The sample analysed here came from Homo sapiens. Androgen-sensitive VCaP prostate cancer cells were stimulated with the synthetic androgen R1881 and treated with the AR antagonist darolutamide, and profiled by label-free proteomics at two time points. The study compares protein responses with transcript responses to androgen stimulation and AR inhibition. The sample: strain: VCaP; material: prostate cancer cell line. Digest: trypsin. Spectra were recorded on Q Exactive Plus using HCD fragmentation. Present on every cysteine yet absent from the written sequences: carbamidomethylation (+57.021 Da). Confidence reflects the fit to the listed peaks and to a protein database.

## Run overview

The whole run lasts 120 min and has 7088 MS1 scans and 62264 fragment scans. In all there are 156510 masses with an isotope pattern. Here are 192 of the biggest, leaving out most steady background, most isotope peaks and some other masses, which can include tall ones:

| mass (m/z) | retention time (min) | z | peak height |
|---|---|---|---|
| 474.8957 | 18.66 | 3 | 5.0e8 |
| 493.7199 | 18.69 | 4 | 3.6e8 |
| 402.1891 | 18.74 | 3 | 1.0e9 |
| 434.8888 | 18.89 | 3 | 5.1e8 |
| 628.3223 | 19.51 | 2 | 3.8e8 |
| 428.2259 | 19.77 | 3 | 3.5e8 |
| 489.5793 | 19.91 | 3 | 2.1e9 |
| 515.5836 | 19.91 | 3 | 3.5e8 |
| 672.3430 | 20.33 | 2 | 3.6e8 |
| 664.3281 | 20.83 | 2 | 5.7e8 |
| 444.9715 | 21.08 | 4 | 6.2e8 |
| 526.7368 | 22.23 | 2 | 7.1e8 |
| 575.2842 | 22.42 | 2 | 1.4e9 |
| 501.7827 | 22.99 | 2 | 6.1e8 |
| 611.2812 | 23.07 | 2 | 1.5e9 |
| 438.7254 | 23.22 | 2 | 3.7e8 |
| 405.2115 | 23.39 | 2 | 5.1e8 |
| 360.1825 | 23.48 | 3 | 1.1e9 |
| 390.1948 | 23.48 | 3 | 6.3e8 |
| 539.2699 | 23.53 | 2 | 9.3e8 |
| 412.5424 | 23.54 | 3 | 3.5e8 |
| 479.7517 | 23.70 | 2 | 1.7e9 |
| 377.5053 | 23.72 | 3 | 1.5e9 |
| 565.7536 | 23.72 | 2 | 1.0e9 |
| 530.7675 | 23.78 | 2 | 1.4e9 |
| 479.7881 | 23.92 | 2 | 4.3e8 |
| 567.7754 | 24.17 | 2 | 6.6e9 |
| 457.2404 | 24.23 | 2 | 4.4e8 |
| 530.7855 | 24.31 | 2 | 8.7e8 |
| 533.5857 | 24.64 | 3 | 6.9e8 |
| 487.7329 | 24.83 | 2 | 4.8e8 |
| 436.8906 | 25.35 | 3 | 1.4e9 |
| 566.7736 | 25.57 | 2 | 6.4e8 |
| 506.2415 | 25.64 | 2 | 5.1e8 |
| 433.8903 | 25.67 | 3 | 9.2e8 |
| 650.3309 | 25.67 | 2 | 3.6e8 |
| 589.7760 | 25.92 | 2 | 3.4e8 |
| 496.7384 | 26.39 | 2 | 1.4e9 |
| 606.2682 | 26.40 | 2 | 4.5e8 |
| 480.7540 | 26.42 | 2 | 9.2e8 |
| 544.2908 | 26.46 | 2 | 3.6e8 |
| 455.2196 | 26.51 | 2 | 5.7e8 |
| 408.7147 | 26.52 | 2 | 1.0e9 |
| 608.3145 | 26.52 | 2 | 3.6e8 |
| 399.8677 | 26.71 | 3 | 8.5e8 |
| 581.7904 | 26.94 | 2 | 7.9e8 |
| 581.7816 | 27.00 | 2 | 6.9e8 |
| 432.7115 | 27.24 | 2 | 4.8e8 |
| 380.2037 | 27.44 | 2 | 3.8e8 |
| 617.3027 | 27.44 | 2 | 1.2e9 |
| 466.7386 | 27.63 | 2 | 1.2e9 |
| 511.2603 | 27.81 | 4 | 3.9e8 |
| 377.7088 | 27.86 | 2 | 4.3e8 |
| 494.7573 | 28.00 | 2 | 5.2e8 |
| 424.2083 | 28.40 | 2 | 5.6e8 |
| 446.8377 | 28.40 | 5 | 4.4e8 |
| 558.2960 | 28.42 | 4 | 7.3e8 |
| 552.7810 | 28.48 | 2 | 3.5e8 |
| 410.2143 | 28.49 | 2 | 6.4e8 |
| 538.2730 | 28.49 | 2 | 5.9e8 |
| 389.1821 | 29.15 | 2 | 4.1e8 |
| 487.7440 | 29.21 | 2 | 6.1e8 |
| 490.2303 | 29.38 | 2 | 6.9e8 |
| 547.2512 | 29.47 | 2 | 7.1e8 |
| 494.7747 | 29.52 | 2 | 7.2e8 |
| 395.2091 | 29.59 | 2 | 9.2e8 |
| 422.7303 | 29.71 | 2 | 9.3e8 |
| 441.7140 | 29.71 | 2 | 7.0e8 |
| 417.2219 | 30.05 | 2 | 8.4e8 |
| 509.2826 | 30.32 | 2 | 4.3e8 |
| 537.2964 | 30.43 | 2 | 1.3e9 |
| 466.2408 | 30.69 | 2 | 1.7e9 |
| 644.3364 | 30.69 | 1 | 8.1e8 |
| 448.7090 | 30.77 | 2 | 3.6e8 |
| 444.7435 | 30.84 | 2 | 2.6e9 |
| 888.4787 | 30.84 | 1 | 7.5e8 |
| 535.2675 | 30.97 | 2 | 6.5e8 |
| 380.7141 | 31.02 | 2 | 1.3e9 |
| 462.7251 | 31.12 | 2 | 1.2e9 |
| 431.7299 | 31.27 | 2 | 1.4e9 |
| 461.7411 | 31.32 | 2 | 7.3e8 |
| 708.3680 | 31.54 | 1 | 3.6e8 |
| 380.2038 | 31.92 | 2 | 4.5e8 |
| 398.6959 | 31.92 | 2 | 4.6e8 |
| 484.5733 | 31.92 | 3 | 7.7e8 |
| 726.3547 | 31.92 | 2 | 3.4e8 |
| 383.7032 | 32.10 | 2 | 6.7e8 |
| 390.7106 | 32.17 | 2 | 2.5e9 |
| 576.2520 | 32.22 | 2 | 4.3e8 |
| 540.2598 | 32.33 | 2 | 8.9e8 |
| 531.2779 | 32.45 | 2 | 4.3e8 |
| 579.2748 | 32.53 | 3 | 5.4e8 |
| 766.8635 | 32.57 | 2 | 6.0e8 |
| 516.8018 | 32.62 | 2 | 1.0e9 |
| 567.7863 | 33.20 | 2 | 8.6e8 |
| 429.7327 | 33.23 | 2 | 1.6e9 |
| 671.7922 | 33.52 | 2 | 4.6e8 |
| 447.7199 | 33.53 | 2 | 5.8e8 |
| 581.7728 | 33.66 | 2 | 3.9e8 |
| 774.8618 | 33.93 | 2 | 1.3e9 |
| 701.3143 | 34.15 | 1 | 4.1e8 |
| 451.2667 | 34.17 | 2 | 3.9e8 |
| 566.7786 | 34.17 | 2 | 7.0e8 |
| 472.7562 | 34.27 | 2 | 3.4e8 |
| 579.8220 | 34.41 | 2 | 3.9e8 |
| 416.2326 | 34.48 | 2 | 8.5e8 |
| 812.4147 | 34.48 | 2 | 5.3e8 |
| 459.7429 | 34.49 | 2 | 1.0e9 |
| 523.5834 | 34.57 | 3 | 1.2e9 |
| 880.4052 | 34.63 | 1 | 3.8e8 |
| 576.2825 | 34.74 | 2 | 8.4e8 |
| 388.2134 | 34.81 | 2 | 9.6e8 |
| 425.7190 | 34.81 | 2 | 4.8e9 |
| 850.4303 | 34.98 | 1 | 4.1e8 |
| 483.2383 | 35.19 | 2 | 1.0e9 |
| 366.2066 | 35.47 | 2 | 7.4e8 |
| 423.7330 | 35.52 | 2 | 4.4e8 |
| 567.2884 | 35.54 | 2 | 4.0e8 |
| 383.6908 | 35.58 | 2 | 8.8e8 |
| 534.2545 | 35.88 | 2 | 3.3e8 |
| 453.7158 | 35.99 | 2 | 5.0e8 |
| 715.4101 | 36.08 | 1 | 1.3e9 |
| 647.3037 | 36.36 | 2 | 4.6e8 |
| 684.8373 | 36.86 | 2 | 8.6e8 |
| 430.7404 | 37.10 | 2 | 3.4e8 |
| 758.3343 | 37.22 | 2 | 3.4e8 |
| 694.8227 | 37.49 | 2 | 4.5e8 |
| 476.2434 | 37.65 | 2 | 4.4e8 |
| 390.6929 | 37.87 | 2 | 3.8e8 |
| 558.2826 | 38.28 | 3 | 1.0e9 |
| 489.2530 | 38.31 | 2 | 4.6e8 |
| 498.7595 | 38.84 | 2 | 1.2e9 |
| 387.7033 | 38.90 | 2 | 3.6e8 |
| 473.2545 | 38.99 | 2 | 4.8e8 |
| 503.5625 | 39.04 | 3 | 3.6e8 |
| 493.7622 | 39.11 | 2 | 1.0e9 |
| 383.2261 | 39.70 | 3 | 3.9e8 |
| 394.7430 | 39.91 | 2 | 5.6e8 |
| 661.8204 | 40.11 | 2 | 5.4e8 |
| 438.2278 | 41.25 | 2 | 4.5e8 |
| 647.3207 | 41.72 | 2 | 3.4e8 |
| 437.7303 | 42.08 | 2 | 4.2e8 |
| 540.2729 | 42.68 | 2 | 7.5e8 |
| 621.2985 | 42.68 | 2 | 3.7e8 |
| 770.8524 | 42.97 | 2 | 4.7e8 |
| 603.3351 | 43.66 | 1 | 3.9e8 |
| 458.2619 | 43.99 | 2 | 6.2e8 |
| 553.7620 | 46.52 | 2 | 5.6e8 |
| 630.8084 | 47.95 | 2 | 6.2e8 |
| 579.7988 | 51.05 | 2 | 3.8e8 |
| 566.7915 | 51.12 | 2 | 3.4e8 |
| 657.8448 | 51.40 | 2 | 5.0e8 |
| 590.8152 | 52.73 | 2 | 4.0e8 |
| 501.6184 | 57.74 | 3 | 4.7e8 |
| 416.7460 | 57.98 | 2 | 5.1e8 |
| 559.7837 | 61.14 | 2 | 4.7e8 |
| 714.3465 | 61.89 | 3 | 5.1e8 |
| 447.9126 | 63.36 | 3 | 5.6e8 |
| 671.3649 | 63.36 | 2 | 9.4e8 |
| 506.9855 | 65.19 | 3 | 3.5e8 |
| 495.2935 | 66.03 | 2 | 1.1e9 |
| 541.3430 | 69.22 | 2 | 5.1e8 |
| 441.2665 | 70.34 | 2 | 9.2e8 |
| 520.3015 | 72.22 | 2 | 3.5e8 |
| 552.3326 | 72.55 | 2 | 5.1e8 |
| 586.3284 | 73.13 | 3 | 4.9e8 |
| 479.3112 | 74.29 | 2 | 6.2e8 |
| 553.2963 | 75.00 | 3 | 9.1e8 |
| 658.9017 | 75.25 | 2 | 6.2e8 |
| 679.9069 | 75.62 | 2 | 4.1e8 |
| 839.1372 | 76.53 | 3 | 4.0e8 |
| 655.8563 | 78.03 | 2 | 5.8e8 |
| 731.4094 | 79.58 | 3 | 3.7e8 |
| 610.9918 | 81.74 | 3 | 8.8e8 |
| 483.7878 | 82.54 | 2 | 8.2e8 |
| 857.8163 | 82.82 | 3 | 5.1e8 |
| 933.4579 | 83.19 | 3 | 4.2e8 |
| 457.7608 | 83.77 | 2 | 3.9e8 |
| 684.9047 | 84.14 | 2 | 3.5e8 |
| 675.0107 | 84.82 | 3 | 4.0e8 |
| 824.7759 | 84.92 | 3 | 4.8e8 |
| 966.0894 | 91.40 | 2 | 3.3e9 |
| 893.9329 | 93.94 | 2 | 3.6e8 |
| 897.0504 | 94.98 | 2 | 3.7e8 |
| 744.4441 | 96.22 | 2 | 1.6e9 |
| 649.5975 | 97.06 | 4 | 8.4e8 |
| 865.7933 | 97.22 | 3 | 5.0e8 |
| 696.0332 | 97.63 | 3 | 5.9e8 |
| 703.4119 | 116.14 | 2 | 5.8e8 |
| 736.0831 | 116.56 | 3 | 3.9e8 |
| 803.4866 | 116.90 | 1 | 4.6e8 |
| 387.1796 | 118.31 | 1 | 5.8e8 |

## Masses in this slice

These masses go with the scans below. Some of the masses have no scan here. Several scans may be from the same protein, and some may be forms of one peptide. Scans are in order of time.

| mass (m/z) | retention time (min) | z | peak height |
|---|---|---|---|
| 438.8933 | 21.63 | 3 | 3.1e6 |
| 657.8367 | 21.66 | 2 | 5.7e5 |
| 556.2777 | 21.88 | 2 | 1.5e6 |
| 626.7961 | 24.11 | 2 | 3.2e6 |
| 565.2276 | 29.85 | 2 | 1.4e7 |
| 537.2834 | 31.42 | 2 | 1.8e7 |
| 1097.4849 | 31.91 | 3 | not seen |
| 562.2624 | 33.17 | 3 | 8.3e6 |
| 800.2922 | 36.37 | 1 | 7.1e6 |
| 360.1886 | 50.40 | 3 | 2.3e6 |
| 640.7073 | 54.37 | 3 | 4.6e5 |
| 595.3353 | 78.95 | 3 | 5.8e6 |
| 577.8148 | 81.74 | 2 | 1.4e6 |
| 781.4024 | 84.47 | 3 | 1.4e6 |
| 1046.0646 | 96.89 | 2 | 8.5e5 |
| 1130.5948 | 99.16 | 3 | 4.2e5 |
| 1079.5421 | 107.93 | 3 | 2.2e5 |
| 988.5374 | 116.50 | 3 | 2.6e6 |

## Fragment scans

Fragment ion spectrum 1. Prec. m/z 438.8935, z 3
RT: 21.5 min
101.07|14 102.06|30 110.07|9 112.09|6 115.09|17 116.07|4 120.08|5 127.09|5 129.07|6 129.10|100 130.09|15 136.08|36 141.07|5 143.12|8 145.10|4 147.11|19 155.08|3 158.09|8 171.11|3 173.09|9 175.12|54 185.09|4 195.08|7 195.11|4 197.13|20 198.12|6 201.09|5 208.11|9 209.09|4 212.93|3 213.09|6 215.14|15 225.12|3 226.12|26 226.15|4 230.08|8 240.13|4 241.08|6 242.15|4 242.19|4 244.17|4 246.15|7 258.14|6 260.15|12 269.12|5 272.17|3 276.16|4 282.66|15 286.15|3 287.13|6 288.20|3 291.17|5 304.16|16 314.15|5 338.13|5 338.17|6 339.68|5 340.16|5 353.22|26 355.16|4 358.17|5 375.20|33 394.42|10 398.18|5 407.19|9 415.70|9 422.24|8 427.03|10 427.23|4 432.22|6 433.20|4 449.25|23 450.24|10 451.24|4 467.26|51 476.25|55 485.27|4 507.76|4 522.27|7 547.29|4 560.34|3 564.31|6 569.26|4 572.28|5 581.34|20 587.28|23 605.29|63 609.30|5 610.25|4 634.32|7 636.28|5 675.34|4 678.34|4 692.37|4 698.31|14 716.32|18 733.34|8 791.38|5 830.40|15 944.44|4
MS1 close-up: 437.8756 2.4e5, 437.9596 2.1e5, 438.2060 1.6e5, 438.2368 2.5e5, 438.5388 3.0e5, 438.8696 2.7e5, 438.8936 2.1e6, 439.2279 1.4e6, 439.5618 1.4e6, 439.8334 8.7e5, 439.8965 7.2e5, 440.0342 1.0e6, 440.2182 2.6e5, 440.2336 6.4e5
Peak annotations: y(1)+ = 175.12 | y(2)+ = 304.16 | y(3)+ = 375.20 | y(4)+ = 476.25 | y(5)+ = 605.29 | y(6)+ = 733.34 | y(7)+ = 830.40 | y(7)++ = 415.70 | y(8)+ = 944.44 | b(4)+ = 485.27 | y(1)-NH3+ = 158.09 | y(2)-H2O+ = 286.15 | y(2)-NH3+ = 287.13 | y(3)-NH3+ = 358.17 | y(5)-H2O+ = 587.28 | y(6)-NH3+ = 716.32 | y(7)-NH3++ = 407.19 | b(2)-H2O+ = 225.12 | b(3)-H2O+ = 353.22 | b(4)-H2O+ = 467.26 | b(5)-H2O+ = 564.31 | b(5)-H2O++ = 282.66 | b(6)-H2O+ = 692.37 | a(1)+ = 102.06 | a(2)+ = 215.14 | int(TA-CO) = 145.10 | int(TA-H2O) = 155.08 | int(TA) = 173.09 | int(PQ-CO) = 198.12 | int(AE) = 201.09 | int(PQ) = 226.12 | int(LK) = 242.19 | int(NPQ) = 340.16 | int(PQE) = 355.16 | Q immonium = 101.07 | R-NH3 immonium = 112.09
Candidates, best first:
1. ELKNPQETAER [99%]
From: Probable arginine--tRNA ligase, mitochondrial (RARS2, Q5T160)

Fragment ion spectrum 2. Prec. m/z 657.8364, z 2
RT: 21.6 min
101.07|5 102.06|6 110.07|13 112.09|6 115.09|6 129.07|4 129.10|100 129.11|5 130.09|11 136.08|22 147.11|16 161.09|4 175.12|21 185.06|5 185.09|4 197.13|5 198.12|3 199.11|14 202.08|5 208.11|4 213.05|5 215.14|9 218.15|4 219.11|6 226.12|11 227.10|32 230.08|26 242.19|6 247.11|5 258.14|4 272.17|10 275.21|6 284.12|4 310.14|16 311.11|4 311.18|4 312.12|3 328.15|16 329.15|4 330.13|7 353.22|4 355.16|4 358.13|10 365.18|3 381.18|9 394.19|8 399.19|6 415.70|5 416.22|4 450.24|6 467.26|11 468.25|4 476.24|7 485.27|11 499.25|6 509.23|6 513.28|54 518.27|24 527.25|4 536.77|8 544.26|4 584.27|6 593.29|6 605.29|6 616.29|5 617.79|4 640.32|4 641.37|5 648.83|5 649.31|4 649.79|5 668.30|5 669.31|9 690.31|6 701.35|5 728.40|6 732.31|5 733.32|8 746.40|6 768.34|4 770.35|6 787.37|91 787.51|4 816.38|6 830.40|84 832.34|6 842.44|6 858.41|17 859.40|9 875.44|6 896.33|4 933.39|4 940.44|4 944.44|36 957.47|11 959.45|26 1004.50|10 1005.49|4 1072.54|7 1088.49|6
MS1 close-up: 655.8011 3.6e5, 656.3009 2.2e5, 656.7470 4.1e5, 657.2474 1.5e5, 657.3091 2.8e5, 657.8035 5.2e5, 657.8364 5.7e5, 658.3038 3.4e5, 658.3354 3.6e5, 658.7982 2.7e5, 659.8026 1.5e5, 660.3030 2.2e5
The same neutral mass as scan 1, at another charge and at about the same time. The peaks in common include scan 1's b(4)+, y(1)+, y(4)+, y(5)+, y(7)+, y(7)++ and y(8)+.
Peak annotations: y(1)+ = 175.12 | y(4)+ = 476.24 | y(5)+ = 605.29 | y(7)+ = 830.40 | y(7)++ = 415.70 | y(8)+ = 944.44 | y(9)+ = 1072.54 | y(9)++ = 536.77 | b(4)+ = 485.27 | b(3)-H2O+ = 353.22 | b(4)-H2O+ = 467.26 | b(4)-NH3+ = 468.25 | a(1)+ = 102.06 | a(2)+ = 215.14 | precursor-H2O++ = 648.83 | precursor-NH3++ = 649.31 | int(PQE) = 355.16 | int(PQETA) = 527.25 | Q immonium = 101.07 | R-NH3 immonium = 112.09 | R immonium = 129.11
Candidates, best first:
1. ELKNPQETAER [99%]
From: Probable arginine--tRNA ligase, mitochondrial (RARS2, Q5T160)

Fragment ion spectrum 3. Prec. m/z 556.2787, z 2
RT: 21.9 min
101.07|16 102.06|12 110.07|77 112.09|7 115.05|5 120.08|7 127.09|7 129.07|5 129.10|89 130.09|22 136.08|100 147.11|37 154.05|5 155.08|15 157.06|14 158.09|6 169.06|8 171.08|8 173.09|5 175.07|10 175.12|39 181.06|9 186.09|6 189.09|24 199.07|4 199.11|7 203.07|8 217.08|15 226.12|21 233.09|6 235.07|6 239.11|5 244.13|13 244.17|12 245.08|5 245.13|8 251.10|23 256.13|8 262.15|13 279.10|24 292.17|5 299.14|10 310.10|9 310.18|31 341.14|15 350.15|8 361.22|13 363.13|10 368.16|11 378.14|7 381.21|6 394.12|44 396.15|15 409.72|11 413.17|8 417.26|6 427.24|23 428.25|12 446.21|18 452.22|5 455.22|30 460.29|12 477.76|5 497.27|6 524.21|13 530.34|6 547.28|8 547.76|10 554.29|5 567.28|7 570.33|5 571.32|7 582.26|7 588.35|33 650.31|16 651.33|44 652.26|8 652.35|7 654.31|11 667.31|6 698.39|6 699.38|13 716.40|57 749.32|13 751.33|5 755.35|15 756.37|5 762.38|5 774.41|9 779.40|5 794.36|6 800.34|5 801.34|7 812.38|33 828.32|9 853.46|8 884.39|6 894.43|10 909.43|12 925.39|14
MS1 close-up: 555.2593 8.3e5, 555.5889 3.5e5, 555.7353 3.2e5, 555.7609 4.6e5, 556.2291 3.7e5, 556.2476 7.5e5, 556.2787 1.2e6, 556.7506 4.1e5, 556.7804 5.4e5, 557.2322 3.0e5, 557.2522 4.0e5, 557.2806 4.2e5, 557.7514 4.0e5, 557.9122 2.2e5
Peak annotations: y(1)+ = 175.12 | y(2)+ = 262.15 | y(3)+ = 361.22 | y(4)+ = 460.29 | y(5)+ = 588.35 | y(6)+ = 716.40 | y(7)+ = 853.46 | y(7)++ = 427.24 | y(8)++ = 477.76 | b(3)+ = 396.15 | b(4)+ = 524.21 | b(5)+ = 652.26 | b(6)+ = 751.33 | y(1)-NH3+ = 158.09 | y(2)-NH3+ = 245.13 | y(5)-H2O+ = 570.33 | y(5)-NH3+ = 571.32 | y(6)-H2O+ = 698.39 | y(6)-NH3+ = 699.38 | b(3)-H2O+ = 378.14 | a(3)+ = 368.16 | precursor-NH3++ = 547.76 | Q immonium = 101.07 | E immonium = 102.06 | H immonium = 110.07 | R-NH3 immonium = 112.09
Candidates, best first:
1. [+27.9949]-ETHQQVVSR [85%]
From: Na(+)/H(+) exchange regulatory cofactor NHE-RF1 (NHERF1, O14745)

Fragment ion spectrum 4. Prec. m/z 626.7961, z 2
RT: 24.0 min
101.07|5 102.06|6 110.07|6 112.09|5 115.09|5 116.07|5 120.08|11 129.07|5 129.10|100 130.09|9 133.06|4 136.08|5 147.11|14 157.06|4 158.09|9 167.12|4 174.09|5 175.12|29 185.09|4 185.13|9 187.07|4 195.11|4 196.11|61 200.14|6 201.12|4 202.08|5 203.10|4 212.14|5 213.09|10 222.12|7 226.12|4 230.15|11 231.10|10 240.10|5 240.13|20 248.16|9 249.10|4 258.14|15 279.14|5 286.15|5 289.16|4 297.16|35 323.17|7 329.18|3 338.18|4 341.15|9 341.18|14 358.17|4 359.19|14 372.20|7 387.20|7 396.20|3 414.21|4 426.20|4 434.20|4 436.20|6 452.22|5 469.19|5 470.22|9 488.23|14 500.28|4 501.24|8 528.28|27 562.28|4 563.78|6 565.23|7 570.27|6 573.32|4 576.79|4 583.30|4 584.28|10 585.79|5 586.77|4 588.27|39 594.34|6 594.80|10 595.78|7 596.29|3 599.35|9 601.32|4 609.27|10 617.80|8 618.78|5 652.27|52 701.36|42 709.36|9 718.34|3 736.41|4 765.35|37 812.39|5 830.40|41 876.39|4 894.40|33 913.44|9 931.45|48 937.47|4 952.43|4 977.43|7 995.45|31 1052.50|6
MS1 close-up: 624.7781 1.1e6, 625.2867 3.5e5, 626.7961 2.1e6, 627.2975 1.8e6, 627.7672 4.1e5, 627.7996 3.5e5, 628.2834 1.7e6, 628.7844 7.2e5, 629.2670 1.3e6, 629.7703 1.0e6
Peak annotations: y(1)+ = 175.12 | y(2)+ = 289.16 | y(3)+ = 436.20 | y(5)+ = 652.27 | y(6)+ = 765.35 | y(7)+ = 894.40 | y(8)+ = 995.45 | y(9)++ = 562.28 | b(2)+ = 258.14 | b(3)+ = 359.19 | b(4)+ = 488.23 | b(5)+ = 601.32 | y(1)-NH3+ = 158.09 | y(3)-CH4SO+ = 372.20 | y(4)-CH4SO+ = 501.24 | y(5)-CH4SO+ = 588.27 | y(6)-CH4SO+ = 701.36 | y(7)-CH4SO+ = 830.40 | y(7)-H2O+ = 876.39 | y(8)-CH4SO+ = 931.45 | y(8)-H2O+ = 977.43 | b(2)-H2O+ = 240.13 | b(3)-H2O+ = 341.18 | b(4)-H2O+ = 470.22 | a(1)+ = 102.06 | a(2)+ = 230.15 | a(5)+ = 573.32 | precursor-CH4SO++ = 594.80 | R-NH3 immonium = 112.09
Candidates, best first:
1. [+27.9949]-TKTEISEM[+15.9949]NR [85%]
From: Keratin, type II cytoskeletal 8 (KRT8, P05787) (or a close relative)

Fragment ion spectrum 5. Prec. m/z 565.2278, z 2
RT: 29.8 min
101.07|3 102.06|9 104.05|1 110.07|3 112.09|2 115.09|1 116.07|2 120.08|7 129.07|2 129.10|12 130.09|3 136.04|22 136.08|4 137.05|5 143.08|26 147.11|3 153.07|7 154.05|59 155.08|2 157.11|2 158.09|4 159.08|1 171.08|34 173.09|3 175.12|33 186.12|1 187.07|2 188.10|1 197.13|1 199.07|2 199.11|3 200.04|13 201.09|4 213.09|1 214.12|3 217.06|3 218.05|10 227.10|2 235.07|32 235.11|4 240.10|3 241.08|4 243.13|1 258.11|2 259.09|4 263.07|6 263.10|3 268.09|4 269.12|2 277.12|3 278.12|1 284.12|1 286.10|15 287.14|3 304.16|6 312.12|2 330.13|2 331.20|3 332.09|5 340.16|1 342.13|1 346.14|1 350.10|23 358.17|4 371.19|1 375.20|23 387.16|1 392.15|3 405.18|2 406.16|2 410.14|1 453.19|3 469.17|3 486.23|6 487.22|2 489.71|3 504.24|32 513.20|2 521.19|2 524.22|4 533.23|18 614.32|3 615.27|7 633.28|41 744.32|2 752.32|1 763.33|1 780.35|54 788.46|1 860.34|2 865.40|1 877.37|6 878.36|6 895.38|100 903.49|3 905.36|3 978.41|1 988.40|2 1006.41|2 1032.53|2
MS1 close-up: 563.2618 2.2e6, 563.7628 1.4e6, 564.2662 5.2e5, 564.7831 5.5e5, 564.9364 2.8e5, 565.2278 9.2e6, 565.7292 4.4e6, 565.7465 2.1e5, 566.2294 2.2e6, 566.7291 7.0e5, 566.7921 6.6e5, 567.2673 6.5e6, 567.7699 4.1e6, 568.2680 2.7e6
Peak annotations: y(1)+ = 175.12 | y(2)+ = 304.16 | y(3)+ = 375.20 | y(4)+ = 504.24 | y(5)+ = 633.28 | y(6)+ = 780.35 | y(7)+ = 895.38 | b(2)+ = 235.07 | b(3)+ = 350.10 | y(1)-H2O+ = 157.11 | y(1)-NH3+ = 158.09 | y(2)-NH3+ = 287.14 | y(3)-NH3+ = 358.17 | y(4)-H2O+ = 486.23 | y(4)-NH3+ = 487.22 | y(5)-H2O+ = 615.27 | y(6)-NH3+ = 763.33 | y(7)-H2O+ = 877.37 | y(7)-NH3+ = 878.36 | y(8)-CH4SO+ = 978.41 | y(8)-NH3++ = 513.20 | b(2)-CH4SO+ = 171.08 | b(2)-H2O+ = 217.06 | b(3)-CH4SO+ = 286.10 | b(3)-H2O+ = 332.09 | precursor-CH4SO++ = 533.23 | int(EA-CO) = 173.09 | int(EA) = 201.09 | int(DF-CO) = 235.11 | int(EE-H2O) = 241.08 | int(EE) = 259.09 | int(M[+15.9949]D) = 263.07 | int(DF) = 263.10 | int(FE) = 277.12 | int(EEA-H2O) = 312.12 | int(EEA) = 330.13 | int(DFE) = 392.15 | int(FEE) = 406.16 | int(M[+15.9949]DF) = 410.14 | int(DFEE) = 521.19 | E immonium = 102.06 | M immonium = 104.05 | R-NH3 immonium = 112.09 | F immonium = 120.08
Candidates, best first:
1. SM[+15.9949]DFEEAER [99%]
From: Thioredoxin-like protein 1 (TXNL1, O43396)

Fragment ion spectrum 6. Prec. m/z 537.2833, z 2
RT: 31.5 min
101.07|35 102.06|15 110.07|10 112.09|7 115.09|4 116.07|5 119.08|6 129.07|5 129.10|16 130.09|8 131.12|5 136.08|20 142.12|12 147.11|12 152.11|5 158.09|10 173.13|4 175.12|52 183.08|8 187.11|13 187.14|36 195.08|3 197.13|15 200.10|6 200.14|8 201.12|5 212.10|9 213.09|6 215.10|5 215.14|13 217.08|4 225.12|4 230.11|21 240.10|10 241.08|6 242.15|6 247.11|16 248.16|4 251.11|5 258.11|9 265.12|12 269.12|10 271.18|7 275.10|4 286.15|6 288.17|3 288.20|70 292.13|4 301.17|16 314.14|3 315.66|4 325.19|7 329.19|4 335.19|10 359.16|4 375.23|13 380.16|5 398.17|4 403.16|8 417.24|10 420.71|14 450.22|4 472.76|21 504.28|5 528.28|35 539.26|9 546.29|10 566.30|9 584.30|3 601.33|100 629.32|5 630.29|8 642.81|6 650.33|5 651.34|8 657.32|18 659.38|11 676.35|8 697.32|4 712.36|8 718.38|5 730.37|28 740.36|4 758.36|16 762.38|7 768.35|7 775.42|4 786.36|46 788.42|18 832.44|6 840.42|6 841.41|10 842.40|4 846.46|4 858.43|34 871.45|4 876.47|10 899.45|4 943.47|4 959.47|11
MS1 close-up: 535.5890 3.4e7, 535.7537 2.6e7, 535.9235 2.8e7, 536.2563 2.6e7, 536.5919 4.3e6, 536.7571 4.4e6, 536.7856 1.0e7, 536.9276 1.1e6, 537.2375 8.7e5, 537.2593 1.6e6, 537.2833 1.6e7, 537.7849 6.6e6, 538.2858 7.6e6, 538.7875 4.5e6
Peak annotations: y(1)+ = 175.12 | y(2)+ = 288.20 | y(3)+ = 417.24 | y(5)+ = 659.38 | y(6)+ = 788.42 | y(7)++ = 472.76 | b(2)+ = 286.15 | b(4)+ = 528.28 | b(5)+ = 657.32 | b(6)+ = 786.36 | b(7)+ = 899.45 | b(7)++ = 450.22 | y(1)-NH3+ = 158.09 | y(2)-NH3+ = 271.18 | b(2)-NH3+ = 269.12 | b(3)-NH3+ = 398.17 | b(6)-H2O+ = 768.35 | a(1)+ = 102.06 | a(5)+ = 629.32 | a(6)+ = 758.36 | a(7)+ = 871.45 | R-NH3 immonium = 112.09
Candidates, best first:
1. ERELEEIR [60%]
2. EREIEELR [30%]
3. ERELEELR [5%]
These differ only by I and L, which have the same mass.
From: U4/U6.U5 tri-snRNP-associated protein 1 (SART1, O43290) (or a close relative)

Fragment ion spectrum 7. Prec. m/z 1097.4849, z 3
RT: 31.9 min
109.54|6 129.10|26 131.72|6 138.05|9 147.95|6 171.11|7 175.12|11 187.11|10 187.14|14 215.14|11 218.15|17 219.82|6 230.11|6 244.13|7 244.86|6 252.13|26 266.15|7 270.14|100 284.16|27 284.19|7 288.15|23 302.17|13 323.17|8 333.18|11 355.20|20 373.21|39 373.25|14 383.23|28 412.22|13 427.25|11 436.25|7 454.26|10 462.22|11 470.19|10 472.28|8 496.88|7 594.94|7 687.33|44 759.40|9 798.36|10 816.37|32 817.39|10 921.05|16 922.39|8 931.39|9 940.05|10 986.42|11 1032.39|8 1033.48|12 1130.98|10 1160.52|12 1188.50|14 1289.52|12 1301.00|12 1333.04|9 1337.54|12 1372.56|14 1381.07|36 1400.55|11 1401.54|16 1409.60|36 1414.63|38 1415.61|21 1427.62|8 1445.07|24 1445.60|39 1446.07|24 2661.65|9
Peak annotations: y(2)+ = 218.15 | y(3)+ = 333.18 | y(4)+ = 462.22 | y(6)+ = 687.33 | y(7)+ = 816.37 | y(8)+ = 931.39 | y(12)+ = 1414.63 | y(19)++ = 1130.98 | y(20)++ = 1188.50 | y(22)++ = 1289.52 | y(23)++ = 1333.04 | y(26)++ = 1445.60 | b(2)+ = 187.11 | b(3)+ = 288.15 | b(5)+ = 472.28 | y(1)-H2O+ = 129.10 | y(7)-H2O+ = 798.36 | y(24)-H2O++ = 1372.56 | y(25)-NH3++ = 1401.54 | b(3)-H2O+ = 270.14 | b(4)-H2O+ = 383.23 | b(5)-H2O+ = 454.26 | int(TL-CO) = 187.14 | int(TL) = 215.14 | int(STL-H2O) = 284.16 | int(STL) = 302.17 | int(KPE) = 355.20 | int(STLA) = 373.21 | int(DEPQ) = 470.19
Candidates, best first:
1. VSTLAGPSSDDEN[+0.9840]EEESKPEKEDEPQEDAK [80%]
From: E3 ubiquitin-protein ligase HECTD1 (HECTD1, Q9ULT8), if the peptide is right

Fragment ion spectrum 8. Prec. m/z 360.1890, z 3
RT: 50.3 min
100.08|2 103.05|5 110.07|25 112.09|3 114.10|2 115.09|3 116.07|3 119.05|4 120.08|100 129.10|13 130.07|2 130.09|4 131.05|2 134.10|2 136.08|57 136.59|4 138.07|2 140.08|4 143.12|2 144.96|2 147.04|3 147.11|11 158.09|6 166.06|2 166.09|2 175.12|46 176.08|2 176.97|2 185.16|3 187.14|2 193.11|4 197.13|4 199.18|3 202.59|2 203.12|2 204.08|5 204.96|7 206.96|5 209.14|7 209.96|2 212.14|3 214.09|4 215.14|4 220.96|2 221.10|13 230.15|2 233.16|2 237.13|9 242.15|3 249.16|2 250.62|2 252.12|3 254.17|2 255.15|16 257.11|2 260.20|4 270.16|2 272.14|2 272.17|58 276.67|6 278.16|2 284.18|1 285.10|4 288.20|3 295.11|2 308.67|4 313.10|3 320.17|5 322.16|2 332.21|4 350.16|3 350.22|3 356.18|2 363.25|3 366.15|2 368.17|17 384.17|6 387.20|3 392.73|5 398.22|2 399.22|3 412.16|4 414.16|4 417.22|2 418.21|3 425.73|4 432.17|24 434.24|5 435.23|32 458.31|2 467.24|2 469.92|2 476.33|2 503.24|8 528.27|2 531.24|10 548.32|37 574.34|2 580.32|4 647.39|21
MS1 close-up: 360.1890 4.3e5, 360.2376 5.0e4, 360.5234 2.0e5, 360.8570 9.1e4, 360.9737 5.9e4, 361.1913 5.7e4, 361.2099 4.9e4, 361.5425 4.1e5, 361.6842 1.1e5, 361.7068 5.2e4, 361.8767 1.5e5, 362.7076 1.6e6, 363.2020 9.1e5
Peak annotations: y(1)+ = 175.12 | y(2)+ = 272.17 | y(2)++ = 136.59 | y(3)+ = 435.23 | y(4)+ = 548.32 | y(5)+ = 647.39 | y(6)++ = 392.73 | b(2)+ = 295.11 | b(3)+ = 432.17 | b(4)+ = 531.24 | y(1)-NH3+ = 158.09 | y(2)-NH3+ = 255.15 | y(3)-H2O+ = 417.22 | y(3)-NH3+ = 418.21 | b(3)-CH4SO+ = 368.17 | b(3)-H2O+ = 414.16 | b(4)-CH4SO+ = 467.24 | b(5)-CH4SO+ = 580.32 | a(4)+ = 503.24 | int(HV-CO) = 209.14 | int(HV) = 237.13 | int(M[+15.9949]H) = 285.10 | int(HVL) = 350.22 | int(M[+15.9949]HV) = 384.17 | H immonium = 110.07 | R-NH3 immonium = 112.09 | F immonium = 120.08 | Y immonium = 136.08
Candidates, best first:
1. FM[+15.9949]HVLYPR [99%]
From: Protein YIPF6 (YIPF6, Q96EC8)

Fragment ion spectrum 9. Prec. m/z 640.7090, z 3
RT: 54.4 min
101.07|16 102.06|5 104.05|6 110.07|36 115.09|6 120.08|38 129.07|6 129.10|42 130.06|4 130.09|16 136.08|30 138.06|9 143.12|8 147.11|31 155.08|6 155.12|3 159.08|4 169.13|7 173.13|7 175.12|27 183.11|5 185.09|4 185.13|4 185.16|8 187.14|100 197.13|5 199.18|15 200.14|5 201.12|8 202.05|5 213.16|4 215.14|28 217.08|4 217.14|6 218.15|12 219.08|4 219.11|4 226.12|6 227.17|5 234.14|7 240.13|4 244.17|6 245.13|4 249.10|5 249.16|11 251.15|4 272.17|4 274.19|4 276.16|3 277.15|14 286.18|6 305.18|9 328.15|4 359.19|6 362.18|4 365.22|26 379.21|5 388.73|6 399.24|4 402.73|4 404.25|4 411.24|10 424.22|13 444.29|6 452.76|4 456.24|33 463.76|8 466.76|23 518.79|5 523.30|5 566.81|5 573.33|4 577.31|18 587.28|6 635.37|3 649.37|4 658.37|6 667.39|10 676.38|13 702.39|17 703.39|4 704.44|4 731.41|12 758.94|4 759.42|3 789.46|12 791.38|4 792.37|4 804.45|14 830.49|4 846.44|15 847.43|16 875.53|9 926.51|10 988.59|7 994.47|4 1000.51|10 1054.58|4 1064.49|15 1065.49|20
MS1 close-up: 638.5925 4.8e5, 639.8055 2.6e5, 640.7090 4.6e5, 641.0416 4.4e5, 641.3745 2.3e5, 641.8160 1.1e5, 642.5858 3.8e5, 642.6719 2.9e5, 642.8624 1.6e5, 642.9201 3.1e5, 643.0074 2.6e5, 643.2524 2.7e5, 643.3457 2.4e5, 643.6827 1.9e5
Peak annotations: y(1)+ = 147.11 | y(2)+ = 234.14 | y(3)+ = 305.18 | y(4)+ = 404.25 | y(9)+ = 875.53 | y(10)+ = 988.59 | b(7)+ = 667.39 | b(8)+ = 804.45 | b(8)++ = 402.73 | b(9)++ = 466.76 | b(10)++ = 523.30 | b(11)++ = 566.81 | b(14)++ = 702.39 | b(15)++ = 758.94 | y(1)-H2O+ = 129.10 | y(1)-NH3+ = 130.09 | y(6)-NH3++ = 286.18 | int(SSLA) = 359.19 | Q immonium = 101.07 | H immonium = 110.07
Candidates, best first:
1. GGVRPVTHQLSSLALVASK [99%]
From: GEM-interacting protein (GMIP, Q9P107)
Likely co-fragmented peptide: IIQHLVPASFR (2+), giving y(1)+ = 175.12 | b(2)+ = 227.17 | y(5)+ = 577.31 | y(6)+ = 676.38 | b(6)+ = 704.44 | y(7)+ = 789.46 | y(9)+ = 1054.58

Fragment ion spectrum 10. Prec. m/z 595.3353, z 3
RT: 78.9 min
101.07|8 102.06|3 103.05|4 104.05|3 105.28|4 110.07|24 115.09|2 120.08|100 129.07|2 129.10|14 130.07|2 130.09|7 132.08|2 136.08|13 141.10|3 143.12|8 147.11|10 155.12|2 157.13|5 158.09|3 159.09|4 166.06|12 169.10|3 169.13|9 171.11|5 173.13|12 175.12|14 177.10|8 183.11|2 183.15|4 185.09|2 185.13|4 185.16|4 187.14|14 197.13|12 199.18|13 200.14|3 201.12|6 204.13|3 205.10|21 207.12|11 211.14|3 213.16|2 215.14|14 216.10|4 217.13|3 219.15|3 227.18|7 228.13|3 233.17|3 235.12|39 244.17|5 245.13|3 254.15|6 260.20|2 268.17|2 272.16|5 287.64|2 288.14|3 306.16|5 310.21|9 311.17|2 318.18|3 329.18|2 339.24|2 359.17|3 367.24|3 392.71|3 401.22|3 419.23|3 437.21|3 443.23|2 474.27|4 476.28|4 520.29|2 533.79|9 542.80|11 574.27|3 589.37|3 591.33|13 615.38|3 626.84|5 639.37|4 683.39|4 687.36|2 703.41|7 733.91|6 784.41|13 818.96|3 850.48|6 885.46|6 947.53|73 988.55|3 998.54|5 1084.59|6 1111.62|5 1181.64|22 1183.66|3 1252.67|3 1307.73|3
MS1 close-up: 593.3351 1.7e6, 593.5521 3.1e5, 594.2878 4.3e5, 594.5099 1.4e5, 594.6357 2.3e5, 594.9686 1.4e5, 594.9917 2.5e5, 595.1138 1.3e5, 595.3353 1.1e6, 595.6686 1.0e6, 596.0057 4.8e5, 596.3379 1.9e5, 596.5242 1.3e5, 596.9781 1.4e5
Peak annotations: y(1)+ = 175.12 | y(4)+ = 476.28 | y(5)+ = 589.37 | y(6)+ = 703.41 | y(7)+ = 850.48 | y(8)+ = 947.53 | y(8)++ = 474.27 | y(9)+ = 1084.59 | y(9)++ = 542.80 | y(10)+ = 1181.64 | y(10)++ = 591.33 | y(11)+ = 1252.67 | y(11)++ = 626.84 | y(12)++ = 683.39 | y(13)++ = 733.91 | y(15)++ = 818.96 | b(2)+ = 205.10 | b(3)+ = 318.18 | b(4)+ = 419.23 | y(1)-NH3+ = 158.09 | y(9)-H2O++ = 533.79 | b(4)-H2O+ = 401.22 | a(2)+ = 177.10 | int(AP-CO) = 141.10 | int(GL-CO) = 143.12 | int(LA-CO) = 157.13 | int(AP) = 169.10 | int(GL) = 171.11 | int(IS-CO) = 173.13 | int(IS-H2O) = 183.11 | int(LA) = 185.13 | int(LT-CO) = 187.14 | int(LT-H2O) = 197.13 | int(NI-CO) = 200.14 | int(IS) = 201.12 | int(PH-CO) = 207.12 | int(LT) = 215.14 | int(PF-CO) = 217.13 | int(NI) = 228.13 | int(PH) = 235.12 | int(PF) = 245.13 | int(GLT-H2O) = 254.15 | int(GLT) = 272.16 | int(APH) = 306.16 | int(NIT-H2O) = 311.17 | int(NIT) = 329.18 | int(PFN) = 359.17 | H immonium = 110.07 | F immonium = 120.08
Candidates, best first:
1. FGLTLAPHPFNITISR [99%]
From: Cytochrome P450 2U1 (CYP2U1, Q7Z449)

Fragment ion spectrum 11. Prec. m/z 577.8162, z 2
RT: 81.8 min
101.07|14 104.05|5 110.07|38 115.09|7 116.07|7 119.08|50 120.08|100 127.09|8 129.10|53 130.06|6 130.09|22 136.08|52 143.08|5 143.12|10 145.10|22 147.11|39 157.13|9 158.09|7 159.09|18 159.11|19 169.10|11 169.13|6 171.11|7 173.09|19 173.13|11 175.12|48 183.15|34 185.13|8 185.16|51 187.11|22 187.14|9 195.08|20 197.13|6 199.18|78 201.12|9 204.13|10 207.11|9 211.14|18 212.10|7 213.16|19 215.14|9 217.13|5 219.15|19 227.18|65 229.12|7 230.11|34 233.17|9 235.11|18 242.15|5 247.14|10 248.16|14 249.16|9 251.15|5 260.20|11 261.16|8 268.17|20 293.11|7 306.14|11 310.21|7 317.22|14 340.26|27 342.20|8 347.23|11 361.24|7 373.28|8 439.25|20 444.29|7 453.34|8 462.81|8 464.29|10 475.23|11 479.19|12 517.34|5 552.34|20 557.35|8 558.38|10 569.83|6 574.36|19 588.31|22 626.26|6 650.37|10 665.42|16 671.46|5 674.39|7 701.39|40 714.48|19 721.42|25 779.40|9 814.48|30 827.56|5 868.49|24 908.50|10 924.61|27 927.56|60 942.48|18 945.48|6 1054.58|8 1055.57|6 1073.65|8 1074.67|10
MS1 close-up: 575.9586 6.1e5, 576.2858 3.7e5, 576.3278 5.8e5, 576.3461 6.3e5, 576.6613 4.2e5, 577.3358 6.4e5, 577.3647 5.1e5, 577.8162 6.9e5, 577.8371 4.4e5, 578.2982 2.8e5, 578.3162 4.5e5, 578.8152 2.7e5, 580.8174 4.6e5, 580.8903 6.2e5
Peak annotations: y(1)+ = 147.11 | y(2)+ = 204.13 | y(3)+ = 317.22 | y(4)+ = 464.29 | y(5)+ = 650.37 | y(6)+ = 779.40 | y(7)+ = 942.48 | y(8)+ = 1055.57 | b(2)+ = 213.16 | y(1)-H2O+ = 129.10 | y(1)-NH3+ = 130.09 | y(2)-NH3+ = 187.11 | a(2)+ = 185.16 | int(YEW) = 479.19 | int(YEWF) = 626.26 | F immonium = 120.08 | Y immonium = 136.08 | W immonium = 159.09
Candidates, best first:
1. VLYEWFLGK [99%]
From: Jerky protein homolog (JRK, O75564)

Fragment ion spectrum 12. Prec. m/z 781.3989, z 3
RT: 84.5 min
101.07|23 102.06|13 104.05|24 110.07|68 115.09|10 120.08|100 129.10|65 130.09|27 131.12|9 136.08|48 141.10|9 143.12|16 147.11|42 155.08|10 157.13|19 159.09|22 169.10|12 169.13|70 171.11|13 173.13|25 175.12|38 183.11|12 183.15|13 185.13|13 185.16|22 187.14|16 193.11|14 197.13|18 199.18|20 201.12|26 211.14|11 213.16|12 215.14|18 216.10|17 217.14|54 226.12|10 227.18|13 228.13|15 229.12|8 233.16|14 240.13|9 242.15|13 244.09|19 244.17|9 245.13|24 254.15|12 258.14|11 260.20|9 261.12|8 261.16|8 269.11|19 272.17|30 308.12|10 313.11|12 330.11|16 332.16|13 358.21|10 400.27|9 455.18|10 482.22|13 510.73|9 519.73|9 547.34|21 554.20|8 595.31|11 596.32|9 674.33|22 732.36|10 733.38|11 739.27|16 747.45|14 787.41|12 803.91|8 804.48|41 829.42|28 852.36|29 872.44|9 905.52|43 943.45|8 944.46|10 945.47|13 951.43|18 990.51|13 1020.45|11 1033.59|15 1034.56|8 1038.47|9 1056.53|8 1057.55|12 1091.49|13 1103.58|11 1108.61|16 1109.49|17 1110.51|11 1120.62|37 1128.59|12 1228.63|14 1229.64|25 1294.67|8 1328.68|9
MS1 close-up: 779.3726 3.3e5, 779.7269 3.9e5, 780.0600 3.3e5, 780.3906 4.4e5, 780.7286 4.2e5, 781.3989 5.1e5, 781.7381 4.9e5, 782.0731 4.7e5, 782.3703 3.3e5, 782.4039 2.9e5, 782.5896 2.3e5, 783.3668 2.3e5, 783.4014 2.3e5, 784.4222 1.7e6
Peak annotations: y(1)+ = 175.12 | y(2)+ = 272.17 | y(3)+ = 400.27 | y(4)+ = 547.34 | y(6)+ = 747.45 | y(7)+ = 804.48 | y(8)+ = 905.52 | y(9)+ = 1033.59 | y(10)+ = 1120.62 | b(4)+ = 554.20 | b(7)+ = 739.27 | b(8)+ = 852.36 | b(9)+ = 951.43 | b(10)+ = 1038.47 | b(10)++ = 519.73 | b(11)+ = 1109.49 | y(10)-NH3+ = 1103.58 | b(10)-H2O+ = 1020.45 | b(10)-H2O++ = 510.73 | b(11)-H2O+ = 1091.49 | int(VSA-H2O) = 240.13 | int(GAI) = 242.15 | int(VSA) = 258.14 | Q immonium = 101.07 | H immonium = 110.07 | F immonium = 120.08 | W immonium = 159.09
Candidates, best first:
1. N[+0.9840]DWHGGAIVSALSQTGSLFKPR [98%]
From: Small ribosomal subunit protein mS29 (DAP3, P51398)

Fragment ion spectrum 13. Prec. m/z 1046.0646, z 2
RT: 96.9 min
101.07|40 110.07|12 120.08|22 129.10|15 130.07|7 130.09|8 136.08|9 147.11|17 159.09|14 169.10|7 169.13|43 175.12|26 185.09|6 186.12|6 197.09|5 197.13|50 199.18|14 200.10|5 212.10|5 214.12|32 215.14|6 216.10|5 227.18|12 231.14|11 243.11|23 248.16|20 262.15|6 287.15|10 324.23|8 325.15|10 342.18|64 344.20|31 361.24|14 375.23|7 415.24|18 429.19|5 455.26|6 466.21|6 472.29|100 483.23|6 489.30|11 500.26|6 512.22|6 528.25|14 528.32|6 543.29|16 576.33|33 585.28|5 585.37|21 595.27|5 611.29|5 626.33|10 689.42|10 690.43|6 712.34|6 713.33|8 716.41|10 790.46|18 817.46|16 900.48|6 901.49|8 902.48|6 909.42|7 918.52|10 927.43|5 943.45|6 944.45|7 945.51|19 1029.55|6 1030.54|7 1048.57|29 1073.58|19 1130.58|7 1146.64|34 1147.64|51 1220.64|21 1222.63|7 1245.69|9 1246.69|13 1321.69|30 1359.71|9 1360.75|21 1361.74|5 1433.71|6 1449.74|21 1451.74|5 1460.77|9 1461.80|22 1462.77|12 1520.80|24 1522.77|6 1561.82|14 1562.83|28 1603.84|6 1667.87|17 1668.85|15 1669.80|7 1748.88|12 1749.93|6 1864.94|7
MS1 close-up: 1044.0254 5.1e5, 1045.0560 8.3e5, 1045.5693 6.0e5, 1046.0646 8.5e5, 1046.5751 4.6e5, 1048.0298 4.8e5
Peak annotations: y(1)+ = 175.12 | y(3)+ = 375.23 | y(4)+ = 472.29 | y(5)+ = 585.37 | y(6)+ = 716.41 | y(7)+ = 817.46 | y(8)+ = 945.51 | y(9)+ = 1073.58 | y(10)+ = 1220.64 | y(11)+ = 1321.69 | y(12)+ = 1449.74 | y(13)+ = 1520.80 | b(2)+ = 227.18 | b(3)+ = 324.23 | y(4)-NH3+ = 455.26 | a(2)+ = 199.18 | int(PVF) = 344.20 | int(PVFA) = 415.24 | int(PVFAQ) = 543.29 | Q immonium = 101.07 | F immonium = 120.08
Candidates, best first:
1. LLPVFAQTFQQTMLPSIR via the M+1 peak [75%]
From: E3 ubiquitin-protein ligase HECTD1 (HECTD1, Q9ULT8), if the peptide is right

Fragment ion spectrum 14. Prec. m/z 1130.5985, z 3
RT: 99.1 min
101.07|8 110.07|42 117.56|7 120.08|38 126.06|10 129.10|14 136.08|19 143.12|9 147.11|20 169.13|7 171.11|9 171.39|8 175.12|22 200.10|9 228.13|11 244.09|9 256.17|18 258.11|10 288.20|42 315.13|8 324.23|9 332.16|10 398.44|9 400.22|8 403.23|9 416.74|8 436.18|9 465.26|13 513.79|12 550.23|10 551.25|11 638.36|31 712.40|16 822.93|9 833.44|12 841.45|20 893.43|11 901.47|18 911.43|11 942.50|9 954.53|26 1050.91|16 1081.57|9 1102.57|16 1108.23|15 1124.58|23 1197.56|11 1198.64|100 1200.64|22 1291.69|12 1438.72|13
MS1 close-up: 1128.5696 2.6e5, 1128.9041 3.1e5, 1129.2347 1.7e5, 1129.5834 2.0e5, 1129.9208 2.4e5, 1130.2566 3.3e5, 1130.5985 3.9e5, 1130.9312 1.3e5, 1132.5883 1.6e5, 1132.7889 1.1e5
Peak annotations: y(1)+ = 175.12 | y(2)+ = 288.20 | y(3)+ = 403.23 | y(8)+ = 901.47 | y(11)+ = 1198.64 | b(6)+ = 638.36 | b(8)++ = 416.74 | b(9)++ = 465.26 | b(10)++ = 513.79 | y(20)-NH3++ = 1124.58 | Q immonium = 101.07 | F immonium = 120.08
Candidates, best first:
1. ALRPEAPPPPPPAFSFQEFLPSLNSSPLDIR via the M+2 peak [85%]
From: GEM-interacting protein (GMIP, Q9P107)

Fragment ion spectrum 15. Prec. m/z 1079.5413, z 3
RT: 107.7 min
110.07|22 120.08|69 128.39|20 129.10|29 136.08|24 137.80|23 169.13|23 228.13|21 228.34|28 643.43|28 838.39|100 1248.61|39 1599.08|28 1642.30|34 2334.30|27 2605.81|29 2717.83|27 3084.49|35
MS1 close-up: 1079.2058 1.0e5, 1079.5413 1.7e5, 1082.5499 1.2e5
Peak annotations: none made
Candidates, best first: not identified

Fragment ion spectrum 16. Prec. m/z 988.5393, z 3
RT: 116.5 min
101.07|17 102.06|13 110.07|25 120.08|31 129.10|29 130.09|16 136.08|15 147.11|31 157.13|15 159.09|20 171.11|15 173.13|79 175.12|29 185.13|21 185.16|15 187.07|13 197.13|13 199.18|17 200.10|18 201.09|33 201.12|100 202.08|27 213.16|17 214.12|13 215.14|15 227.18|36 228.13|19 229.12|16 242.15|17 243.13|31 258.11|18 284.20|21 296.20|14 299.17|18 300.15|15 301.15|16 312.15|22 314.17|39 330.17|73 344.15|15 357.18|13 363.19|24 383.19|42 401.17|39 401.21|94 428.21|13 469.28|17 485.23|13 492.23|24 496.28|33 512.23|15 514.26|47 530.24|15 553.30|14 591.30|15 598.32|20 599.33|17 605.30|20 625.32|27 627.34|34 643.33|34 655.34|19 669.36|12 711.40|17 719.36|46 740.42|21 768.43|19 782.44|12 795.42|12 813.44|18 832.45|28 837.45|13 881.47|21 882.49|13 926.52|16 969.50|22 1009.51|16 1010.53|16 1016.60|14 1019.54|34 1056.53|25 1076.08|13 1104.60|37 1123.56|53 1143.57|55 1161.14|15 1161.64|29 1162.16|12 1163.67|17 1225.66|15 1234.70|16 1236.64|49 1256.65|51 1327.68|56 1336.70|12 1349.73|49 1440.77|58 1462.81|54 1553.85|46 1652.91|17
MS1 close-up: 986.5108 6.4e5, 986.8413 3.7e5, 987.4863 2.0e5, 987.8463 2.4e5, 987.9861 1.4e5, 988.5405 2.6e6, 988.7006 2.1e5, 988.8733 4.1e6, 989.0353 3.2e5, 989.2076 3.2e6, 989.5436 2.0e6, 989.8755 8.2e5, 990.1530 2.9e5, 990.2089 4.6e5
Peak annotations: y(1)+ = 147.11 | y(3)+ = 363.19 | y(4)+ = 492.23 | y(5)+ = 591.30 | y(7)+ = 719.36 | y(8)+ = 832.45 | y(9)+ = 969.50 | y(10)+ = 1056.53 | y(11)+ = 1143.57 | y(12)+ = 1256.65 | y(13)+ = 1327.68 | y(14)+ = 1440.77 | y(15)+ = 1553.85 | y(16)+ = 1652.91 | y(20)++ = 1019.54 | y(21)++ = 1076.08 | y(22)++ = 1104.60 | y(23)++ = 1161.14 | y(24)++ = 1225.66 | b(2)+ = 201.12 | b(3)+ = 330.17 | b(4)+ = 401.21 | b(6)+ = 643.33 | b(8)+ = 813.44 | b(9)+ = 926.52 | y(1)-H2O+ = 129.10 | y(1)-NH3+ = 130.09 | y(13)-H2O++ = 655.34 | y(15)-H2O++ = 768.43 | y(20)-H2O++ = 1010.53 | b(3)-H2O+ = 312.15 | b(4)-H2O+ = 383.19 | b(6)-H2O+ = 625.32 | b(8)-H2O+ = 795.42 | a(2)+ = 173.13 | int(AI-CO) = 157.13 | int(LG) = 171.11 | int(AI) = 185.13 | int(VI-CO) = 185.16 | int(GE) = 187.07 | int(IL-CO) = 199.18 | int(AQ) = 200.10 | int(EA) = 201.09 | int(VI) = 213.16 | int(LE-CO) = 215.14 | int(IL) = 227.18 | int(QV) = 228.13 | int(VE) = 229.12 | int(LGA) = 242.15 | int(LE) = 243.13 | int(GEA) = 258.11 | int(LGL) = 284.20 | int(AQV) = 299.17 | int(ELG) = 300.15 | int(LEA) = 314.17 | int(GLGE) = 357.18 | int(EAQV) = 428.21 | Q immonium = 101.07 | E immonium = 102.06 | H immonium = 110.07 | y(23)++ isotope = 1161.64
Candidates, best first:
1. SLEAIELGLGEAQVILALSSHLGAVESEK [99%]
From: Kinesin light chain 2 (KLC2, Q9H0B6)

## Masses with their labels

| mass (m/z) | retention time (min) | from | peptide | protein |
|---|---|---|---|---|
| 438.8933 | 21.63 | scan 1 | ELKNPQETAER | RARS2 |
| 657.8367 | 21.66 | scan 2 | ELKNPQETAER | RARS2 |
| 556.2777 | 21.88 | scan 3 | [+27.9949]-ETHQQVVSR | NHERF1 |
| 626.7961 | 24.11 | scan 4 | [+27.9949]-TKTEISEM[+15.9949]NR | KRT8 (or a close relative) |
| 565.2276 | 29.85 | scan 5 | SM[+15.9949]DFEEAER | TXNL1 |
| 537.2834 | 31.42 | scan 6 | ERELEEIR (I or L uncertain) | SART1 (or a close relative) |
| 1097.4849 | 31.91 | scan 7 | VSTLAGPSSDDEN[+0.9840]EEESKPEKEDEPQEDAK (uncertain) | HECTD1, if the peptide is right |
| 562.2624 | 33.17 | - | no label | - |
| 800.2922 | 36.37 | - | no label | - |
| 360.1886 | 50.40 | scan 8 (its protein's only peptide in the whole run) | FM[+15.9949]HVLYPR | YIPF6 (rests on one peptide) |
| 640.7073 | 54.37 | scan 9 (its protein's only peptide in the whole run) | GGVRPVTHQLSSLALVASK | GMIP (rests on one peptide) |
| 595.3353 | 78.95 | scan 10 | FGLTLAPHPFNITISR | CYP2U1 |
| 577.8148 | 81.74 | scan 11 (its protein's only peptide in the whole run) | VLYEWFLGK | JRK (rests on one peptide) |
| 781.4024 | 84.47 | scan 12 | N[+0.9840]DWHGGAIVSALSQTGSLFKPR | DAP3 |
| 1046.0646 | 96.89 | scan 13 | LLPVFAQTFQQTMLPSIR via the M+1 peak (uncertain) | HECTD1, if the peptide is right |
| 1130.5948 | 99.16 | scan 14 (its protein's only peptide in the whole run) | ALRPEAPPPPPPAFSFQEFLPSLNSSPLDIR via the M+2 peak | GMIP (rests on one peptide) |
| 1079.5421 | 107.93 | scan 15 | no label | - |
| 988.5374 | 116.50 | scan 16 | SLEAIELGLGEAQVILALSSHLGAVESEK | KLC2 |

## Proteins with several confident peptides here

- Scans 9 and 14: 2 peptides of GEM-interacting protein (GMIP, Q9P107). These scans cover residues 351-381 and 875-893 of its 970 residues.